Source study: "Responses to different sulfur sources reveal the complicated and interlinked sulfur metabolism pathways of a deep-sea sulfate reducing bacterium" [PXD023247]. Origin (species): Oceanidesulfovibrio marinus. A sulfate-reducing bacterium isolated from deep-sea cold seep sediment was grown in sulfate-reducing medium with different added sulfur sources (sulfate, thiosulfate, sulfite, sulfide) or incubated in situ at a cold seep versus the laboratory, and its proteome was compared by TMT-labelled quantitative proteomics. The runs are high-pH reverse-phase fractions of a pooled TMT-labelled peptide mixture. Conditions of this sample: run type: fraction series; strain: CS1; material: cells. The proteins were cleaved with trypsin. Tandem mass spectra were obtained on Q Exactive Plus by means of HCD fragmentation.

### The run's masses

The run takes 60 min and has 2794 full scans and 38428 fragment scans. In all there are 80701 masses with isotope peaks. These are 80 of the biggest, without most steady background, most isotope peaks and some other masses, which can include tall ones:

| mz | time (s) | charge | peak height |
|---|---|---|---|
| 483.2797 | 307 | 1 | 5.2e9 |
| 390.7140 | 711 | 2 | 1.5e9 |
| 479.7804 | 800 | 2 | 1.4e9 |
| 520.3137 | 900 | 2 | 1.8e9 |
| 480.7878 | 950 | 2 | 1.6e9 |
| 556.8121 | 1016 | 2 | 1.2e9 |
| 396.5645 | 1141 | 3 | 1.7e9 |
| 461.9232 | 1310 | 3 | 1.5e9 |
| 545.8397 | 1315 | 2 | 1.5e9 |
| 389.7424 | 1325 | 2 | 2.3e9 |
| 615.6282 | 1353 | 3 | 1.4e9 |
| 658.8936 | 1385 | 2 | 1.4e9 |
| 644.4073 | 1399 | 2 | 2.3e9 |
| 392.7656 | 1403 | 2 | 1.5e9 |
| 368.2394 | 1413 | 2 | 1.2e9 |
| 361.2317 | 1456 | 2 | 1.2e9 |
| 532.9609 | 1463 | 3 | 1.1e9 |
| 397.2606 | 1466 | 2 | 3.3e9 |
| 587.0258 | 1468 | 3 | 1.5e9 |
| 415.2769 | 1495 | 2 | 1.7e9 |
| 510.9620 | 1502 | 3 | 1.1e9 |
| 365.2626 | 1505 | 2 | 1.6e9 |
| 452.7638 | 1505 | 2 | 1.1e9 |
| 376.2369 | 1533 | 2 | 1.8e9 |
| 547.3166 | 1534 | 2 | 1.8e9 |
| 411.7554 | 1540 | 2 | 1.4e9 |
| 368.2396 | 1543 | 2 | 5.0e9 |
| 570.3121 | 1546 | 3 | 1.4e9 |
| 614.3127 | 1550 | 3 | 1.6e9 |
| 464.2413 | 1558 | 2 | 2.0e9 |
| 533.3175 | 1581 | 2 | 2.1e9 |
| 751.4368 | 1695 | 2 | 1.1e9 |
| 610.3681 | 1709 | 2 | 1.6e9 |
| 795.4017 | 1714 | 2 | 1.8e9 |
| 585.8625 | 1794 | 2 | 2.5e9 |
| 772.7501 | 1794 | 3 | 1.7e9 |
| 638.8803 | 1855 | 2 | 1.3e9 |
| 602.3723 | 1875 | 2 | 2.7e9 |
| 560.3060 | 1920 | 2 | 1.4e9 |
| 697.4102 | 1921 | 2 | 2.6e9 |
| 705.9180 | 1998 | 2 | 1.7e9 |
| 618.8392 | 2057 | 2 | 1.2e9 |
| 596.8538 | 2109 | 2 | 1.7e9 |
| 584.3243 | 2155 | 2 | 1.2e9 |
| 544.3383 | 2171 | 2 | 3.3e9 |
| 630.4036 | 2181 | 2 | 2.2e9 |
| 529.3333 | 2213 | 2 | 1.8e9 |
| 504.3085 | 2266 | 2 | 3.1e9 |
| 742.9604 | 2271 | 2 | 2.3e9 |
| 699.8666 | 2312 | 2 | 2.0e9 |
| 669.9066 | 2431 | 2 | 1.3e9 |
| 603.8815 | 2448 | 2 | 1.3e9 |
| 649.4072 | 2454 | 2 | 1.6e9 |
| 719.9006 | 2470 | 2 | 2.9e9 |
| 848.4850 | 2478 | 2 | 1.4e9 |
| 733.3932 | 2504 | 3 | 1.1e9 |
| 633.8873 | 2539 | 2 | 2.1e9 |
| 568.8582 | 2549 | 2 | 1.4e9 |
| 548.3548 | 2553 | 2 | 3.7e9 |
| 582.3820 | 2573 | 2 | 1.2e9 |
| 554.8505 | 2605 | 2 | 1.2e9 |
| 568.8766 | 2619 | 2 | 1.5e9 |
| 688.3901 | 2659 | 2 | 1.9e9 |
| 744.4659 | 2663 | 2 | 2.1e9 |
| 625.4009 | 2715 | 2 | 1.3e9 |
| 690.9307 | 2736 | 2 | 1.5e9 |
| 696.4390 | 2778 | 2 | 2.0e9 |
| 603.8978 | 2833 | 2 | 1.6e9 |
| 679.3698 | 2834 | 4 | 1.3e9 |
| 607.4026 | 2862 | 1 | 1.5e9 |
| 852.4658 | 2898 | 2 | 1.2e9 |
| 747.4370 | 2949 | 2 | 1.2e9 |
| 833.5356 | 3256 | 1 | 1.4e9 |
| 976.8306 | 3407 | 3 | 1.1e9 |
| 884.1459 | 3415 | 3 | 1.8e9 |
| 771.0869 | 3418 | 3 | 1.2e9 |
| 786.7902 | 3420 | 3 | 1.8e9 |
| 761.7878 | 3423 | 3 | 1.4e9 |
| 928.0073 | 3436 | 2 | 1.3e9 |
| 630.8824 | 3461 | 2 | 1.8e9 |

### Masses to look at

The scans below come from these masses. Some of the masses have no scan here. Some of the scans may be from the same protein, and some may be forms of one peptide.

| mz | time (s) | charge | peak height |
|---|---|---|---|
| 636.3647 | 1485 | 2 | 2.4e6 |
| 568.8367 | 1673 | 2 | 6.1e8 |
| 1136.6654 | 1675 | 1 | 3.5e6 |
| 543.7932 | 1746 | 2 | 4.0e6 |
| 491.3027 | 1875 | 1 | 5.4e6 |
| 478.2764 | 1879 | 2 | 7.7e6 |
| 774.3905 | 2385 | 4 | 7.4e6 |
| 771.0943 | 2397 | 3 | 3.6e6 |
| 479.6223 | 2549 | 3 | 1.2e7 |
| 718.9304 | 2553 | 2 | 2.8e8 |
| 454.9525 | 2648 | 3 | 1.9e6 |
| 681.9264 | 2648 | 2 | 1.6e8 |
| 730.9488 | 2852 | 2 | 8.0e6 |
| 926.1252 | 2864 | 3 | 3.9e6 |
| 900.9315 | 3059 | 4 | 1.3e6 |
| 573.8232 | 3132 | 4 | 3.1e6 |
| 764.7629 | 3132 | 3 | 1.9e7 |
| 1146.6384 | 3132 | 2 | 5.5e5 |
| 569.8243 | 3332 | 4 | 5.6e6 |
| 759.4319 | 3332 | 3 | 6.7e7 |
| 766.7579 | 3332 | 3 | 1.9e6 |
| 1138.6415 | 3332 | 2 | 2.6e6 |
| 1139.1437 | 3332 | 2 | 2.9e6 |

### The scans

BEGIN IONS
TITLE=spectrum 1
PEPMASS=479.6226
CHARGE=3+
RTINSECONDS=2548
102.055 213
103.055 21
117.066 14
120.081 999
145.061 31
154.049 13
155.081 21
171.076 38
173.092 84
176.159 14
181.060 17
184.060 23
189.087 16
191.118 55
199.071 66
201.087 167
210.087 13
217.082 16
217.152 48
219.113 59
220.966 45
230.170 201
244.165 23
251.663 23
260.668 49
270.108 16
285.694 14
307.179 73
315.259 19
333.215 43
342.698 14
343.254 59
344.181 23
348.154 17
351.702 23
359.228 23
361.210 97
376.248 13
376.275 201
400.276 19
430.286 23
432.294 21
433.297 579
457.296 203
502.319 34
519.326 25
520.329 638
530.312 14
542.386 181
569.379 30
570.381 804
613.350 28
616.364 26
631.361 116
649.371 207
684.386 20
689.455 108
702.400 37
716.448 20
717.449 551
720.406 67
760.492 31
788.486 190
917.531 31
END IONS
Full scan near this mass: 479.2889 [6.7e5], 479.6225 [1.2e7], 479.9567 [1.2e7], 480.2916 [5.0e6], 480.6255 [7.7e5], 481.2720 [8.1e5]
Best candidate: (+229.16)-IGGLFAESGK(+229.16)
Chance of being right: 99%
Other candidates: nothing close
Peak annotations:
m/z 376.275: y1 +K(+229.16)
m/z 433.297: y2 +G
m/z 217.152: y2²⁺
m/z 520.329: y3 +S
m/z 260.668: y3²⁺
m/z 649.371: y4 +E
m/z 720.406: y5 +A
m/z 343.254: b1 +(+229.16)-I
m/z 400.276: b2 +G
m/z 457.296: b3 +G
m/z 570.381: b4 +L
m/z 717.449: b5 +F
m/z 788.486: b6 +A
m/z 917.531: b7 +E
m/z 502.319: y3-H2O
m/z 251.663: y3-H2O²⁺
m/z 631.361: y4-H2O
m/z 702.400: y5-H2O
m/z 351.702: y5-H2O²⁺
m/z 315.259: a1
m/z 542.386: a4
m/z 689.455: a5
m/z 760.492: a6
m/z 117.066: internal SG-CO
m/z 145.061: internal SG
m/z 173.092: internal AE-CO
m/z 189.087: internal ES-CO
m/z 191.118: internal FA-CO
m/z 199.071: internal ES-H2O
m/z 201.087: internal AE
m/z 217.082: internal ES
m/z 219.113: internal FA
m/z 348.154: internal FAE
m/z 102.055: immonium E
m/z 120.081: immonium F
m/z 230.170: whole tag

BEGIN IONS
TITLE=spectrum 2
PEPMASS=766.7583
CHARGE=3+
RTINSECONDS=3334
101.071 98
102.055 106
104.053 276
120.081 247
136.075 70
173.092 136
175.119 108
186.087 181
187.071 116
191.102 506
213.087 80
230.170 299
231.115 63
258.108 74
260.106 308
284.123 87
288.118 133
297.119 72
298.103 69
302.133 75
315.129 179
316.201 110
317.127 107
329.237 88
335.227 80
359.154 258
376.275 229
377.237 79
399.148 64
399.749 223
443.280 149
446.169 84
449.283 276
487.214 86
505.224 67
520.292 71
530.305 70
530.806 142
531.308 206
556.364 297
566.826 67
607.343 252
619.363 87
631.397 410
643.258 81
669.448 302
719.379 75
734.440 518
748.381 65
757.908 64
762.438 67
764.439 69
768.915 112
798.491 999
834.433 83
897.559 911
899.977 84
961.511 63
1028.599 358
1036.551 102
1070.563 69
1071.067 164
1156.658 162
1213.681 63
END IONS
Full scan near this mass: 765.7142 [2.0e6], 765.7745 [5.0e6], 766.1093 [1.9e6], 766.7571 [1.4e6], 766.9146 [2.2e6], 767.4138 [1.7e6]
Best candidate: (+229.16)-FLELAGQAAEGVVMPGTK(+229.16) with a sodium ion in place of a proton (+21.982 Da); the site is not settled
Chance of being right: 40%
Other candidates: nothing close
Peak annotations:
m/z 376.275: y1 +K(+229.16)
m/z 631.397: y4 +PGT
m/z 316.201: y4²⁺
m/z 762.438: y5 +M
m/z 961.511: y17²⁺
m/z 377.237: b1 +(+229.16)-F
m/z 619.363: b3 +LE
m/z 101.071: immonium Q
m/z 102.055: immonium E
m/z 104.053: immonium M
m/z 120.081: immonium F
m/z 230.170: whole tag

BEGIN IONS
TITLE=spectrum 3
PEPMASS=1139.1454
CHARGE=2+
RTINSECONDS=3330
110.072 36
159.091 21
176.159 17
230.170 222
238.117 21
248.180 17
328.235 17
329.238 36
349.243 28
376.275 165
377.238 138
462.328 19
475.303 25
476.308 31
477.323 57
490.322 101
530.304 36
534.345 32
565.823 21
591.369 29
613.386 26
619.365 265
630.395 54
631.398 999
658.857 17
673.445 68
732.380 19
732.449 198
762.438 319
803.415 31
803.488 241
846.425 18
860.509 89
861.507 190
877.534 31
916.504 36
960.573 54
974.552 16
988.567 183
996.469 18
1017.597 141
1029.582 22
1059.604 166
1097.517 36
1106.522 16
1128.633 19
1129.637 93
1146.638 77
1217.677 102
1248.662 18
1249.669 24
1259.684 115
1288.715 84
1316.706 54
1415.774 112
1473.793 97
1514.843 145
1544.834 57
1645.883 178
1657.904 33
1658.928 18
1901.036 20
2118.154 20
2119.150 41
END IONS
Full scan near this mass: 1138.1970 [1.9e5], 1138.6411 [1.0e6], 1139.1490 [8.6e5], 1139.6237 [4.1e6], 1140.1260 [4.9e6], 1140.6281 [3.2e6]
Best candidate: (+229.16)-FLELAGQAAEGVVMPGTK(+229.16) via the M+1 peak
Chance of being right: 99%
Other candidates: nothing close
Peak annotations:
m/z 376.275: y1 +K(+229.16)
m/z 477.323: y2 +T
m/z 534.345: y3 +G
m/z 631.398: y4 +P
m/z 762.438: y5 +M
m/z 861.507: y6 +V
m/z 960.573: y7 +V
m/z 1017.597: y8 +G
m/z 1146.638: y9 +E
m/z 1217.677: y10 +A
m/z 1288.715: y11 +A
m/z 1473.793: y13 +GQ
m/z 1544.834: y14 +A
m/z 1657.904: y15 +L
m/z 377.238: b1 +(+229.16)-F
m/z 490.322: b2 +L
m/z 619.365: b3 +E
m/z 732.449: b4 +L
m/z 803.488: b5 +A
m/z 860.509: b6 +G
m/z 988.567: b7 +Q
m/z 1059.604: b8 +A
m/z 1259.684: b10 +AE
m/z 1316.706: b11 +G
m/z 1415.774: b12 +V
m/z 1514.843: b13 +V
m/z 1645.883: b14 +M
m/z 613.386: y4-H2O
m/z 1128.633: y9-H2O
m/z 349.243: a1
m/z 462.328: a2
m/z 591.369: a3
m/z 1129.637: precursor-H2O²⁺
m/z 230.170: whole tag

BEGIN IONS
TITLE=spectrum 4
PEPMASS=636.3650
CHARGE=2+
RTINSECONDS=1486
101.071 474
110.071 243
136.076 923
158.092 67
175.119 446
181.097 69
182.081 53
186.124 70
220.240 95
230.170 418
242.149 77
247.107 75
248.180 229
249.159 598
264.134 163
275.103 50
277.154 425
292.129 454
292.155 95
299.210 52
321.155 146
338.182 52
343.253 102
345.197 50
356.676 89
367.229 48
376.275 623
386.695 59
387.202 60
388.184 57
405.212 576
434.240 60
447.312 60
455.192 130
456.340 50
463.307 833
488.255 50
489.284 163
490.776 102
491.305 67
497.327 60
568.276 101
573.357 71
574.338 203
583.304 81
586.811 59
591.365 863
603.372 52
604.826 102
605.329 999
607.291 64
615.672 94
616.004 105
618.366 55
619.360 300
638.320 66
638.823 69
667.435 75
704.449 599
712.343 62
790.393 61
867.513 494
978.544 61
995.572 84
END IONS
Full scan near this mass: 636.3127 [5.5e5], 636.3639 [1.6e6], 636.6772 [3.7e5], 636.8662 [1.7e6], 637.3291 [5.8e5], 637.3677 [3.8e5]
Best candidate: IYQYLQSK(+229.16)
Chance of being right: 99%
Other candidates: nothing close
Peak annotations:
m/z 376.275: y1 +K(+229.16)
m/z 463.307: y2 +S
m/z 591.365: y3 +Q
m/z 704.449: y4 +L
m/z 867.513: y5 +Y
m/z 995.572: y6 +Q
m/z 277.154: b2 +IY
m/z 405.212: b3 +Q
m/z 568.276: b4 +Y
m/z 573.357: y3-H2O
m/z 574.338: y3-NH3
m/z 978.544: y6-NH3
m/z 489.284: y6-H2O²⁺
m/z 387.202: b3-H2O
m/z 388.184: b3-NH3
m/z 249.159: a2
m/z 242.149: internal LQ
m/z 264.134: internal YQ-CO
m/z 292.129: internal YQ
m/z 455.192: internal YQY
m/z 101.071: immonium Q
m/z 136.076: immonium Y
m/z 230.170: whole tag

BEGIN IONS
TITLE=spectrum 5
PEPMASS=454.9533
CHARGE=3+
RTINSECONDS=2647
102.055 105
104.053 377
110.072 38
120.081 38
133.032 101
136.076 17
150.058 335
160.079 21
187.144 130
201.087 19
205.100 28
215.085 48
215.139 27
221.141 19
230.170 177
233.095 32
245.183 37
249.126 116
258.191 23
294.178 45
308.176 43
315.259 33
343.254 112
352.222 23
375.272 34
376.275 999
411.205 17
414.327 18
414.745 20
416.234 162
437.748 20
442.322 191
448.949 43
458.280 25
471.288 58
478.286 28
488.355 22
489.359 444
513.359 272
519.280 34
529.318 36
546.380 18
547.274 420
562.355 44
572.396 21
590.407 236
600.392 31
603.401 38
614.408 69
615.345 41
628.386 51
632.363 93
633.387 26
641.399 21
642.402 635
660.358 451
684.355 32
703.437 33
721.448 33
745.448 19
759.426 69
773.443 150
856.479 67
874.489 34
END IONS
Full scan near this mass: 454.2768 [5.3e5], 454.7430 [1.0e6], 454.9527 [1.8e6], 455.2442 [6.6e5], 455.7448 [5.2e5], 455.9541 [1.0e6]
Best candidate: (+229.16)-LVAEMTLK(+229.16)
Chance of being right: 99%
Other candidates: nothing close
Peak annotations:
m/z 376.275: y1 +K(+229.16)
m/z 489.359: y2 +L
m/z 245.183: y2²⁺
m/z 590.407: y3 +T
m/z 721.448: y4 +M
m/z 343.254: b1 +(+229.16)-L
m/z 442.322: b2 +V
m/z 513.359: b3 +A
m/z 642.402: b4 +E
m/z 773.443: b5 +M
m/z 874.489: b6 +T
m/z 572.396: y3-H2O
m/z 703.437: y4-H2O
m/z 352.222: y4-H2O²⁺
m/z 856.479: b6-H2O
m/z 315.259: a1
m/z 414.327: a2
m/z 614.408: a4
m/z 745.448: a5
m/z 448.949: precursor-H2O³⁺
m/z 187.144: internal TL-CO
m/z 201.087: internal AE
m/z 205.100: internal MT-CO
m/z 215.085: internal MT-H2O
m/z 215.139: internal TL
m/z 233.095: internal MT
m/z 102.055: immonium E
m/z 104.053: immonium M
m/z 230.170: whole tag

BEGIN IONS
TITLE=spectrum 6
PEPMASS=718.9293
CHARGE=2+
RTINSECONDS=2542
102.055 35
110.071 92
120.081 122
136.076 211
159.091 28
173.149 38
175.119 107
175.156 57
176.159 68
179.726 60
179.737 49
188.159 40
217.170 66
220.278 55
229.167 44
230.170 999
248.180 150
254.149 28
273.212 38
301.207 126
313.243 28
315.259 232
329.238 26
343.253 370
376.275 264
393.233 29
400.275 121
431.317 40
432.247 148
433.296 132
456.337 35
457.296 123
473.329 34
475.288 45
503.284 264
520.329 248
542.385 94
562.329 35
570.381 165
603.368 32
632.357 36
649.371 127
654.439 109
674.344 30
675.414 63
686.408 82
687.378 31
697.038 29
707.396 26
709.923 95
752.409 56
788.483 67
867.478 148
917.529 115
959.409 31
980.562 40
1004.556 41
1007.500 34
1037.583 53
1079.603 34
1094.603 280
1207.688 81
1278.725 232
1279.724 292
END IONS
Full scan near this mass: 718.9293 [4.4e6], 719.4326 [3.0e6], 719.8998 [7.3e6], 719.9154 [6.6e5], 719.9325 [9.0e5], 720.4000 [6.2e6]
Same neutral mass as scan 1, in a different charge state and at about the same time. Recurring here: scan 1's b3, b4, b6, b7, y1, y2, y3 and y4.
Best candidate: (+229.16)-IGGLFAESGK(+229.16)
Chance of being right: 99%
Other candidates: nothing close
Peak annotations:
m/z 376.275: y1 +K(+229.16)
m/z 433.296: y2 +G
m/z 520.329: y3 +S
m/z 649.371: y4 +E
m/z 867.478: y6 +FA
m/z 980.562: y7 +L
m/z 1037.583: y8 +G
m/z 1094.603: y9 +G
m/z 343.253: b1 +(+229.16)-I
m/z 400.275: b2 +G
m/z 457.296: b3 +G
m/z 570.381: b4 +L
m/z 788.483: b6 +FA
m/z 917.529: b7 +E
m/z 1004.556: b8 +S
m/z 315.259: a1
m/z 542.385: a4
m/z 709.923: precursor-H2O²⁺
m/z 102.055: immonium E
m/z 120.081: immonium F
m/z 230.170: whole tag

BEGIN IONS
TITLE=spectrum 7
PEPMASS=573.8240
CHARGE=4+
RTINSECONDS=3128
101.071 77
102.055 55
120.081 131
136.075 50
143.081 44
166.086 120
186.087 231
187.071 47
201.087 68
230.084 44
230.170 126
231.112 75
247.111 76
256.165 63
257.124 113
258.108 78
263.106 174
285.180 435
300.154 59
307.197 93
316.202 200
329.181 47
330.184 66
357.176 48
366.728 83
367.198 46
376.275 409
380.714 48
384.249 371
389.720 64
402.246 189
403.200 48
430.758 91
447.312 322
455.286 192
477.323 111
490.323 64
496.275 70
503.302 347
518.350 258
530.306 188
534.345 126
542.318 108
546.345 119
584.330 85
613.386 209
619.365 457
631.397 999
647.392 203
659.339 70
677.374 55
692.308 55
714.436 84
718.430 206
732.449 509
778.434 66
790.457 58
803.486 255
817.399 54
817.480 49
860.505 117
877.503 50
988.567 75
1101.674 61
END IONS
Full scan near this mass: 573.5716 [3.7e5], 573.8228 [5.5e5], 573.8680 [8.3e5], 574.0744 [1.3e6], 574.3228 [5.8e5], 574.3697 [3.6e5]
Best candidate: (+229.16)-FLELAGQAAEGVVM(+15.99)PGTK(+229.16)
Chance of being right: 99%
Other candidates: nothing close
Peak annotations:
m/z 376.275: y1 +K(+229.16)
m/z 477.323: y2 +T
m/z 534.345: y3 +G
m/z 631.397: y4 +P
m/z 316.202: y4²⁺
m/z 778.434: y5 +M(+15.99)
m/z 389.720: y5²⁺
m/z 877.503: y6 +V
m/z 490.323: b2 +(+229.16)-FL
m/z 619.365: b3 +E
m/z 732.449: b4 +L
m/z 803.486: b5 +A
m/z 860.505: b6 +G
m/z 988.567: b7 +Q
m/z 613.386: y4-H2O
m/z 307.197: y4-H2O²⁺
m/z 380.714: y5-H2O²⁺
m/z 714.436: b4-H2O
m/z 143.081: internal AA
m/z 186.087: internal GQ
m/z 187.071: internal EG
m/z 201.087: internal AE
m/z 247.111: internal VM(+15.99)
m/z 256.165: internal GVV
m/z 257.124: internal AGQ
m/z 258.108: internal AEG
m/z 357.176: internal AEGV
m/z 403.200: internal GVVM(+15.99)
m/z 101.071: immonium Q
m/z 102.055: immonium E
m/z 120.081: immonium F
m/z 230.170: whole tag

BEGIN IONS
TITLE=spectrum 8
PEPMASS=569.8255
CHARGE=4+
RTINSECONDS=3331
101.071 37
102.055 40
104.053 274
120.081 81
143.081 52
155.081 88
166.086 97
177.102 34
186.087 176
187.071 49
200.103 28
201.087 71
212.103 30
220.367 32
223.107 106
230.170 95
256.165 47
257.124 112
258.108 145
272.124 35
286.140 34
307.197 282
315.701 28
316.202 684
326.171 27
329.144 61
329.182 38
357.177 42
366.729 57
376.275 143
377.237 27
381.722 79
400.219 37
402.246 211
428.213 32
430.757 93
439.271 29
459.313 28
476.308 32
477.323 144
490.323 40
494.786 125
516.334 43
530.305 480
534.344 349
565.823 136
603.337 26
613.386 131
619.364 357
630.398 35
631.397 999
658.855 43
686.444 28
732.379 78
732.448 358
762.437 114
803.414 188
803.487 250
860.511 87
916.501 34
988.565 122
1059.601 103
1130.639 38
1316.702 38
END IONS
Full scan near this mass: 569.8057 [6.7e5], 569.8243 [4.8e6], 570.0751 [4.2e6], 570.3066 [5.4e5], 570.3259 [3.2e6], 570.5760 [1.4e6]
Against scan 7, the neutral mass is about 15.99 Da lighter. Recurring here: that scan's b5, b6, b7, y1, y2, y3, y4 and y4²⁺. Shifted by that mass, divided by the ion's charge: scan 7's y5 to 762.437, y5²⁺ to 381.722.
Best candidate: (+229.16)-FLELAGQAAEGVVMPGTK(+229.16)
Chance of being right: 99%
Other candidates: nothing close
Peak annotations:
m/z 376.275: y1 +K(+229.16)
m/z 477.323: y2 +T
m/z 534.344: y3 +G
m/z 631.397: y4 +P
m/z 316.202: y4²⁺
m/z 762.437: y5 +M
m/z 381.722: y5²⁺
m/z 377.237: b1 +(+229.16)-F
m/z 490.323: b2 +L
m/z 619.364: b3 +E
m/z 732.448: b4 +L
m/z 803.487: b5 +A
m/z 860.511: b6 +G
m/z 988.565: b7 +Q
m/z 1059.601: b8 +A
m/z 1130.639: b9 +A
m/z 1316.702: b11 +EG
m/z 459.313: y2-H2O
m/z 516.334: y3-H2O
m/z 613.386: y4-H2O
m/z 307.197: y4-H2O²⁺
m/z 143.081: internal AA
m/z 155.081: internal PG
m/z 186.087: internal GQ
m/z 187.071: internal EG
m/z 200.103: internal QA
m/z 201.087: internal AE
m/z 256.165: internal GVV
m/z 257.124: internal AGQ
m/z 258.108: internal AEG
m/z 272.124: internal AAE
m/z 286.140: internal EGV
m/z 329.144: internal AAEG
m/z 357.177: internal AEGV
m/z 101.071: immonium Q
m/z 102.055: immonium E
m/z 104.053: immonium M
m/z 120.081: immonium F
m/z 230.170: whole tag

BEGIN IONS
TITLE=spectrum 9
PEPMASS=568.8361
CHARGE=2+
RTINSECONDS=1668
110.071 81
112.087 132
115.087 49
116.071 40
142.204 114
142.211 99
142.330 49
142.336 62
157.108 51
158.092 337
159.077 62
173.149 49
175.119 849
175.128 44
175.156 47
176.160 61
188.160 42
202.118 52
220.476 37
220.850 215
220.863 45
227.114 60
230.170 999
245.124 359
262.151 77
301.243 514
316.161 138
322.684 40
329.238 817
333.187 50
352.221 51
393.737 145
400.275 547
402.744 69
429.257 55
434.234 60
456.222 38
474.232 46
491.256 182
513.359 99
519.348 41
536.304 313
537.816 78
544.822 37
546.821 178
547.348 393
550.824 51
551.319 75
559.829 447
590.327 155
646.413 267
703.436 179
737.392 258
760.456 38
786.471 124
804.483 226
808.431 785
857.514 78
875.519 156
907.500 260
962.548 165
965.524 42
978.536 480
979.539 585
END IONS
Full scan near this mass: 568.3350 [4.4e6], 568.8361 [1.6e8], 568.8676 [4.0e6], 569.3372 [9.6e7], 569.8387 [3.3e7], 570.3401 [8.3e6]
Best candidate: (+229.16)-VAFVGTASR
Chance of being right: 99%
Other candidates: nothing close
Peak annotations:
m/z 175.119: y1 +R
m/z 262.151: y2 +S
m/z 333.187: y3 +A
m/z 434.234: y4 +T
m/z 491.256: y5 +G
m/z 590.327: y6 +V
m/z 737.392: y7 +F
m/z 808.431: y8 +A
m/z 329.238: b1 +(+229.16)-V
m/z 400.275: b2 +A
m/z 547.348: b3 +F
m/z 646.413: b4 +V
m/z 703.436: b5 +G
m/z 804.483: b6 +T
m/z 875.519: b7 +A
m/z 962.548: b8 +S
m/z 157.108: y1-H2O
m/z 158.092: y1-NH3
m/z 245.124: y2-NH3
m/z 316.161: y3-NH3
m/z 474.232: y5-NH3
m/z 786.471: b6-H2O
m/z 857.514: b7-H2O
m/z 301.243: a1
m/z 519.348: a3
m/z 559.829: precursor-H2O²⁺
m/z 159.077: internal GT
m/z 112.087: immonium R-NH3
m/z 230.170: whole tag

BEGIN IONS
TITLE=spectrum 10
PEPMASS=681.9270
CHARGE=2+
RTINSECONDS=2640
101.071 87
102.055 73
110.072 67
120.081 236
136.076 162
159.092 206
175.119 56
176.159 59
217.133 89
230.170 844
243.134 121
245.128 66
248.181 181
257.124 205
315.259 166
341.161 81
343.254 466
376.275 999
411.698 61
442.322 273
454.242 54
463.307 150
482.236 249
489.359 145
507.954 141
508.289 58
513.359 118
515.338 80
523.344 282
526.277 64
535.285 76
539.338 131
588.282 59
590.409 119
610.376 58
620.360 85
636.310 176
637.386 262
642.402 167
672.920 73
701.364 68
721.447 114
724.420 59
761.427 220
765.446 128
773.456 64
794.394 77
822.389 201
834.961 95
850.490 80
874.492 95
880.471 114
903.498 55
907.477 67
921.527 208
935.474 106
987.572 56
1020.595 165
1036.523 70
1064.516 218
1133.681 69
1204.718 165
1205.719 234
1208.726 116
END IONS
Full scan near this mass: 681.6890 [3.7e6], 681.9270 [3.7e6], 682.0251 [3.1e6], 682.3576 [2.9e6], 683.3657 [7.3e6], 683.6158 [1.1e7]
Same neutral mass as scan 5, in a different charge state and at about the same time. Shared peaks include that scan's b2, b3, b4, b6, y1, y2, y3 and y4.
Best candidate: (+229.16)-LVAEMTLK(+229.16)
Chance of being right: 99%
Other candidates: nothing close
Peak annotations:
m/z 376.275: y1 +K(+229.16)
m/z 489.359: y2 +L
m/z 590.409: y3 +T
m/z 721.447: y4 +M
m/z 850.490: y5 +E
m/z 921.527: y6 +A
m/z 1020.595: y7 +V
m/z 343.254: b1 +(+229.16)-L
m/z 442.322: b2 +V
m/z 513.359: b3 +A
m/z 642.402: b4 +E
m/z 874.492: b6 +MT
m/z 987.572: b7 +L
m/z 315.259: a1
m/z 672.920: precursor-H2O²⁺
m/z 102.055: immonium E
m/z 230.170: whole tag

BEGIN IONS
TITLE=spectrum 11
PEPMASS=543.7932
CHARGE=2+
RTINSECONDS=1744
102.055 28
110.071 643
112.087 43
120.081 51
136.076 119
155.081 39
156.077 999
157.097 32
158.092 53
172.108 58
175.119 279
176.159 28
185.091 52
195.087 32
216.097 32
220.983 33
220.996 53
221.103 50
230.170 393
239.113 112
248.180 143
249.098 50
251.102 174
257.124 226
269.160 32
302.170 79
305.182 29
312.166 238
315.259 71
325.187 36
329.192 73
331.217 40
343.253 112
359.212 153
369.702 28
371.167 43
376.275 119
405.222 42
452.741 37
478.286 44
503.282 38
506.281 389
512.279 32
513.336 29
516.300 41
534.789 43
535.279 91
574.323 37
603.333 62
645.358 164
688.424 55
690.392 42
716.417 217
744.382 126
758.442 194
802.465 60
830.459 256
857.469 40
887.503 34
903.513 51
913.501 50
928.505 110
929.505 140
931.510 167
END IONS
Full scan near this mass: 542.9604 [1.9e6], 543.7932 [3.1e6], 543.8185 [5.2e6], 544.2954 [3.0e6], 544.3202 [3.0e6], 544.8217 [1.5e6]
Best candidate: (+229.16)-EFPLNTH
Chance of being right: 98%
Other candidates: nothing close
Peak annotations:
m/z 156.077: y1 +H
m/z 257.124: y2 +T
m/z 371.167: y3 +N
m/z 359.212: b1 +(+229.16)-E
m/z 506.281: b2 +F
m/z 603.333: b3 +P
m/z 716.417: b4 +L
m/z 830.459: b5 +N
m/z 931.510: b6 +T
m/z 239.113: y2-H2O
m/z 913.501: b6-H2O
m/z 331.217: a1
m/z 478.286: a2
m/z 688.424: a4
m/z 802.465: a5
m/z 903.513: a6
m/z 534.789: precursor-H2O²⁺
m/z 535.279: precursor-NH3²⁺
m/z 216.097: internal NT
m/z 325.187: internal PLN
m/z 102.055: immonium E
m/z 110.071: immonium H
m/z 120.081: immonium F
m/z 230.170: whole tag

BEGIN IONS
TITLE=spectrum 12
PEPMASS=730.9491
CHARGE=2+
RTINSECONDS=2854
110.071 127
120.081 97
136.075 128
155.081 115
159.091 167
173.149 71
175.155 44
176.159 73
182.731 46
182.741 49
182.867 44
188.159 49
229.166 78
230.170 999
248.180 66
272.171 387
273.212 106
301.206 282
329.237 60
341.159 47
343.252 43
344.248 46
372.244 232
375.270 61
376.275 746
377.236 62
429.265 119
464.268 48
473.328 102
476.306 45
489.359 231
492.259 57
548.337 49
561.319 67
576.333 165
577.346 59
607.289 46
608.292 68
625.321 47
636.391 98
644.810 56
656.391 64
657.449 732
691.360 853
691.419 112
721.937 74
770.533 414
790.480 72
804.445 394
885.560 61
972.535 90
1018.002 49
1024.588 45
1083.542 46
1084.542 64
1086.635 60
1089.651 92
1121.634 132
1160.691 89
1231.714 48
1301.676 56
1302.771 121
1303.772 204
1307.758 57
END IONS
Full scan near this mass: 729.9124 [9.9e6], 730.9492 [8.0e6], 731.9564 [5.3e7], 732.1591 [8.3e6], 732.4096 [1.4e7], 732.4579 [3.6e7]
Best candidate: (+229.16)-AAGFDIPALK(+229.16)
Chance of being right: 99%
Other candidates: nothing close
Peak annotations:
m/z 376.275: y1 +K(+229.16)
m/z 489.359: y2 +L
m/z 657.449: y4 +PA
m/z 770.533: y5 +I
m/z 885.560: y6 +D
m/z 1089.651: y8 +GF
m/z 1160.691: y9 +A
m/z 301.206: b1 +(+229.16)-A
m/z 372.244: b2 +A
m/z 429.265: b3 +G
m/z 576.333: b4 +F
m/z 691.360: b5 +D
m/z 804.445: b6 +I
m/z 972.535: b8 +PA
m/z 273.212: a1
m/z 344.248: a2
m/z 548.337: a4
m/z 721.937: precursor-H2O²⁺
m/z 120.081: immonium F
m/z 230.170: whole tag

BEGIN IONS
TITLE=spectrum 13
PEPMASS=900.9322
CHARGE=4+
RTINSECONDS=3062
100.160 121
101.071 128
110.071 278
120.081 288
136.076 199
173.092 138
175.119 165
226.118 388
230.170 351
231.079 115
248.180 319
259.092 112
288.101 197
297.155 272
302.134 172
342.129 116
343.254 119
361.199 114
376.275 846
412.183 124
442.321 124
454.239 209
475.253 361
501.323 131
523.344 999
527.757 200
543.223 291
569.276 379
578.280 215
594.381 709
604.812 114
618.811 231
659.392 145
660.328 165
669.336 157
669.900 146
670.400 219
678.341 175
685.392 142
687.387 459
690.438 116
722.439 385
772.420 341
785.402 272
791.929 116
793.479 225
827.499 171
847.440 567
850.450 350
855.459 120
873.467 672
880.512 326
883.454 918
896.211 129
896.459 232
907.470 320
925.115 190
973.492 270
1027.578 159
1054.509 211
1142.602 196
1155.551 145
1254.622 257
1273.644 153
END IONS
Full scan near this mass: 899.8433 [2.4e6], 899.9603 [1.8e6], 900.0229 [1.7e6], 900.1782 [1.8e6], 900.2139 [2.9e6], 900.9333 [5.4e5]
Best candidate: (+229.16)-SLAGEYGM(+15.99)TVTAEETMDPQAMDFSAQAFK(+229.16)
Chance of being right: 99%
Other candidates: nothing close
Peak annotations:
m/z 376.275: y1 +K(+229.16)
m/z 523.344: y2 +F
m/z 594.381: y3 +A
m/z 722.439: y4 +Q
m/z 793.479: y5 +A
m/z 880.512: y6 +S
m/z 1027.578: y7 +F
m/z 1142.602: y8 +D
m/z 1273.644: y9 +M
m/z 785.402: y12²⁺ +PQA
m/z 501.323: b3 +(+229.16)-SLA
m/z 687.387: b5 +GE
m/z 850.450: b6 +Y
m/z 907.470: b7 +G
m/z 1054.509: b8 +M(+15.99)
m/z 1155.551: b9 +T
m/z 1254.622: b10 +V
m/z 659.392: a5
m/z 297.155: internal PQA
m/z 302.134: internal TAE
m/z 412.183: internal DPQA
m/z 543.223: internal PQAMD
m/z 101.071: immonium Q
m/z 120.081: immonium F
m/z 136.076: immonium Y
m/z 230.170: whole tag

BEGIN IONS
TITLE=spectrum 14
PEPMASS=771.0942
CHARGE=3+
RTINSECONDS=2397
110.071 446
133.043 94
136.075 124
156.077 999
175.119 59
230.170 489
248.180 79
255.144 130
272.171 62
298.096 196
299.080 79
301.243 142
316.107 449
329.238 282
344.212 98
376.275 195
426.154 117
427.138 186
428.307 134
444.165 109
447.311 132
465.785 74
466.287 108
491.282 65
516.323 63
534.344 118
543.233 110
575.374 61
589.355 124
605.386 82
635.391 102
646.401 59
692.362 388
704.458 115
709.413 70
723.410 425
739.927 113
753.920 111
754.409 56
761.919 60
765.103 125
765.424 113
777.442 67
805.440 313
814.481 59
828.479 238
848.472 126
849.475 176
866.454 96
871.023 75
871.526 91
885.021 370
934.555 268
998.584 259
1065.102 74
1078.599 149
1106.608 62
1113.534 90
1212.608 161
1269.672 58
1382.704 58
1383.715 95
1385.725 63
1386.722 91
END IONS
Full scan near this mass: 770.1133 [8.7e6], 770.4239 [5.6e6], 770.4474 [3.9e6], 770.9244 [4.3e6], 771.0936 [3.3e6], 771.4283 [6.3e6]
Best candidate: (+229.16)-NFSNLPGEK(+229.16)PLLVQC(+57.02)H
Chance of being right: 99%
Other candidates: nothing close
Peak annotations:
m/z 156.077: y1 +H
m/z 316.107: y2 +C(+57.02)
m/z 444.165: y3 +Q
m/z 543.233: y4 +V
m/z 866.454: y7 +PLL
m/z 753.920: y11²⁺
m/z 344.212: b1 +(+229.16)-N
m/z 491.282: b2 +F
m/z 692.362: b4 +SN
m/z 805.440: b5 +L
m/z 723.410: b9²⁺
m/z 828.479: b11²⁺ +PL
m/z 885.021: b12²⁺ +L
m/z 934.555: b13²⁺ +V
m/z 998.584: b14²⁺ +Q
m/z 1078.599: b15²⁺ +C(+57.02)
m/z 298.096: y2-H2O
m/z 426.154: y3-H2O
m/z 427.138: y3-NH3
m/z 777.442: a5
m/z 110.071: immonium H
m/z 133.043: immonium C(cam)
m/z 230.170: whole tag

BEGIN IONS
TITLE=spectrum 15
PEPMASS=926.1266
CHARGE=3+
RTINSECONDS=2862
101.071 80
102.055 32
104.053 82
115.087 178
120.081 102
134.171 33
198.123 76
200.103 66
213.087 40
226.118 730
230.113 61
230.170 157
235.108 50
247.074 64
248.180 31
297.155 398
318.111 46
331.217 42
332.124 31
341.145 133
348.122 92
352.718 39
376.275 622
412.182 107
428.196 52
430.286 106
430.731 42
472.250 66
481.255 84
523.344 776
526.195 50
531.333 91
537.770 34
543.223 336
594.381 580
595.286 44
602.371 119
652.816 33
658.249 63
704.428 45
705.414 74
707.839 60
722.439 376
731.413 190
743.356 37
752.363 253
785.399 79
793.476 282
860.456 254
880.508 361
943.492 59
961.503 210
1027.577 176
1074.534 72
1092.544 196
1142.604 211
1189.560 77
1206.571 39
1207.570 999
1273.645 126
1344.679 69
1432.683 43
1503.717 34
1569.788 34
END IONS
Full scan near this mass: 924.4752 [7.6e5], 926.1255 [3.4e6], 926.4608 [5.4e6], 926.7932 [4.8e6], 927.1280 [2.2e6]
Compared with scan 13, the neutral mass is about 824.34 Da lighter. The peaks in common include that scan's y3, y4, y5, y6, y7, y8, y9 and y12²⁺. Shifted by that mass: that scan's b9 to 331.217 (b1 here), b10 to 430.286 (b2 here).
Best candidate: (+229.16)-TVTAEETMDPQAMDFSAQAFK(+229.16)
Chance of being right: 99%
Other candidates: nothing close
Peak annotations:
m/z 376.275: y1 +K(+229.16)
m/z 523.344: y2 +F
m/z 594.381: y3 +A
m/z 722.439: y4 +Q
m/z 793.476: y5 +A
m/z 880.508: y6 +S
m/z 1027.577: y7 +F
m/z 1142.604: y8 +D
m/z 1273.645: y9 +M
m/z 1344.679: y10 +A
m/z 1569.788: y12 +PQ
m/z 785.399: y12²⁺
m/z 331.217: b1 +(+229.16)-T
m/z 430.286: b2 +V
m/z 531.333: b3 +T
m/z 602.371: b4 +A
m/z 731.413: b5 +E
m/z 860.456: b6 +E
m/z 961.503: b7 +T
m/z 1092.544: b8 +M
m/z 1207.570: b9 +D
m/z 1432.683: b11 +PQ
m/z 1503.717: b12 +A
m/z 704.428: y4-H2O
m/z 705.414: y4-NH3
m/z 943.492: b7-H2O
m/z 1074.534: b8-H2O
m/z 1189.560: b9-H2O
m/z 198.123: internal PQ-CO
m/z 200.103: internal QA
m/z 213.087: internal DP
m/z 226.118: internal PQ
m/z 235.108: internal FS
m/z 247.074: internal MD
m/z 297.155: internal PQA
m/z 318.111: internal AMD
m/z 341.145: internal DPQ
m/z 348.122: internal TMD
m/z 412.182: internal DPQA
m/z 428.196: internal PQAM
m/z 543.223: internal PQAMD
m/z 101.071: immonium Q
m/z 102.055: immonium E
m/z 104.053: immonium M
m/z 120.081: immonium F
m/z 230.170: whole tag

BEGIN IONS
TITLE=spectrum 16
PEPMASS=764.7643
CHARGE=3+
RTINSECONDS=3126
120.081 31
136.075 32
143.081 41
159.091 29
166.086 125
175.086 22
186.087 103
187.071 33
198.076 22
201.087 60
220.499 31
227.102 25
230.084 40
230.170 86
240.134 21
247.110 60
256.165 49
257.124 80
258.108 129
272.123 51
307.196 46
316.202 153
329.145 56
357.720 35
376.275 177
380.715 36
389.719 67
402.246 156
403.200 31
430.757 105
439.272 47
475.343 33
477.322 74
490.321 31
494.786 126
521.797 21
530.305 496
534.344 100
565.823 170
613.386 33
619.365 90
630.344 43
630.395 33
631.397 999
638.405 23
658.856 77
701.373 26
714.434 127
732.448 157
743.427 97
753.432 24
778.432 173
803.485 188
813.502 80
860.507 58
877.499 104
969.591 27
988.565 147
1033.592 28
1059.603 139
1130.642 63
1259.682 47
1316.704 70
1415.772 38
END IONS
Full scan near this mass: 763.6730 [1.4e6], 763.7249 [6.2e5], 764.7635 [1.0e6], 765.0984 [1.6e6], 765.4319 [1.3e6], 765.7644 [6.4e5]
Same neutral mass as scan 7, in a different charge state and at about the same time. Shared peaks include scan 7's y1, y2, y3, y4, y4²⁺, y5, y5²⁺ and y6.
Best candidate: (+229.16)-FLELAGQAAEGVVM(+15.99)PGTK(+229.16)
Chance of being right: 99%
Other candidates: nothing close
Peak annotations:
m/z 376.275: y1 +K(+229.16)
m/z 477.322: y2 +T
m/z 534.344: y3 +G
m/z 631.397: y4 +P
m/z 316.202: y4²⁺
m/z 778.432: y5 +M(+15.99)
m/z 389.719: y5²⁺
m/z 877.499: y6 +V
m/z 1033.592: y8 +GV
m/z 490.321: b2 +(+229.16)-FL
m/z 619.365: b3 +E
m/z 732.448: b4 +L
m/z 803.485: b5 +A
m/z 860.507: b6 +G
m/z 988.565: b7 +Q
m/z 1059.603: b8 +A
m/z 1130.642: b9 +A
m/z 1259.682: b10 +E
m/z 1316.704: b11 +G
m/z 1415.772: b12 +V
m/z 613.386: y4-H2O
m/z 307.196: y4-H2O²⁺
m/z 357.720: y5-CH4SO²⁺
m/z 380.715: y5-H2O²⁺
m/z 813.502: y6-CH4SO
m/z 969.591: y8-CH4SO
m/z 714.434: b4-H2O
m/z 743.427: precursor-CH4SO³⁺
m/z 143.081: internal AA
m/z 186.087: internal GQ
m/z 187.071: internal EG
m/z 201.087: internal AE
m/z 247.110: internal VM(+15.99)
m/z 256.165: internal GVV
m/z 257.124: internal AGQ
m/z 258.108: internal AEG
m/z 272.123: internal AAE
m/z 329.145: internal AAEG
m/z 403.200: internal GVVM(+15.99)
m/z 120.081: immonium F
m/z 230.170: whole tag

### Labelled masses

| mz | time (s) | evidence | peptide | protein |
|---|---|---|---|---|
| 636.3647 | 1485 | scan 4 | IYQYLQSK(+229.16) | ABC transporter substrate-binding protein (A0ABX6NKN9) |
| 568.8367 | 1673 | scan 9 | (+229.16)-VAFVGTASR | ABC transporter substrate-binding protein (A0ABX6NKN9) |
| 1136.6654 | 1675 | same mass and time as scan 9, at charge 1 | (+229.16)-VAFVGTASR | ABC transporter substrate-binding protein (A0ABX6NKN9) |
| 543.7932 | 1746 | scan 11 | (+229.16)-EFPLNTH | ABC transporter substrate-binding protein (A0ABX6NKN9) |
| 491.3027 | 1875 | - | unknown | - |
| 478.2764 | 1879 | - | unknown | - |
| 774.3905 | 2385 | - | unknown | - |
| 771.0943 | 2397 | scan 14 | (+229.16)-NFSNLPGEK(+229.16)PLLVQC(+57.02)H | ABC transporter substrate-binding protein (A0ABX6NKN9) |
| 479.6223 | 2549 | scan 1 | (+229.16)-IGGLFAESGK(+229.16) | ABC transporter substrate-binding protein (A0ABX6NKN9) |
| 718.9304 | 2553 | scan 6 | (+229.16)-IGGLFAESGK(+229.16) | ABC transporter substrate-binding protein (A0ABX6NKN9) |
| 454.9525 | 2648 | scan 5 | (+229.16)-LVAEMTLK(+229.16) | ABC transporter substrate-binding protein (A0ABX6NKN9) |
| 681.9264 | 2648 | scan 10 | (+229.16)-LVAEMTLK(+229.16) | ABC transporter substrate-binding protein (A0ABX6NKN9) |
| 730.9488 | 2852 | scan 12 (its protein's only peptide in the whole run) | (+229.16)-AAGFDIPALK(+229.16) | U32 family peptidase (A0ABX6NNW9) (rests on one peptide) |
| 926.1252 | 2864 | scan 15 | (+229.16)-TVTAEETMDPQAMDFSAQAFK(+229.16) | ABC transporter substrate-binding protein (A0ABX6NKN9) |
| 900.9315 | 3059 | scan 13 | (+229.16)-SLAGEYGM(+15.99)TVTAEETMDPQAMDFSAQAFK(+229.16) | ABC transporter substrate-binding protein (A0ABX6NKN9) |
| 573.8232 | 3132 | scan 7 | (+229.16)-FLELAGQAAEGVVM(+15.99)PGTK(+229.16) | ABC transporter substrate-binding protein (A0ABX6NKN9) |
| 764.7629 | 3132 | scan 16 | (+229.16)-FLELAGQAAEGVVM(+15.99)PGTK(+229.16) | ABC transporter substrate-binding protein (A0ABX6NKN9) |
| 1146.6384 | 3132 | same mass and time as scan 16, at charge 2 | (+229.16)-FLELAGQAAEGVVM(+15.99)PGTK(+229.16) | ABC transporter substrate-binding protein (A0ABX6NKN9) |
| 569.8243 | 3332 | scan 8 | (+229.16)-FLELAGQAAEGVVMPGTK(+229.16) | ABC transporter substrate-binding protein (A0ABX6NKN9) |
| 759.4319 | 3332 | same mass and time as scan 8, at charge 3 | (+229.16)-FLELAGQAAEGVVMPGTK(+229.16) | ABC transporter substrate-binding protein (A0ABX6NKN9) |
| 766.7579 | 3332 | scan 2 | (+229.16)-FLELAGQAAEGVVMPGTK(+229.16) with a sodium ion in place of a proton (+21.982 Da); the site is not settled (only a guess) | ABC transporter substrate-binding protein (A0ABX6NKN9), if the peptide is right |
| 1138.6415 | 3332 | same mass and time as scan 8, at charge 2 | (+229.16)-FLELAGQAAEGVVMPGTK(+229.16) | ABC transporter substrate-binding protein (A0ABX6NKN9) |
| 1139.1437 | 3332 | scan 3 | (+229.16)-FLELAGQAAEGVVMPGTK(+229.16) via the M+1 peak | ABC transporter substrate-binding protein (A0ABX6NKN9) |

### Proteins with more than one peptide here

- Scans 1, 3, 4, 5, 6, 7, 8, 9, 10, 11, 13, 14, 15 and 16: 9 peptides of ABC transporter substrate-binding protein (E8L03_15205, A0ABX6NKN9). These scans cover residues 30-56, 157-164, 188-216, 240-255, 262-279 and 311-317 of its 389 residues. Scan 2 may belong here too.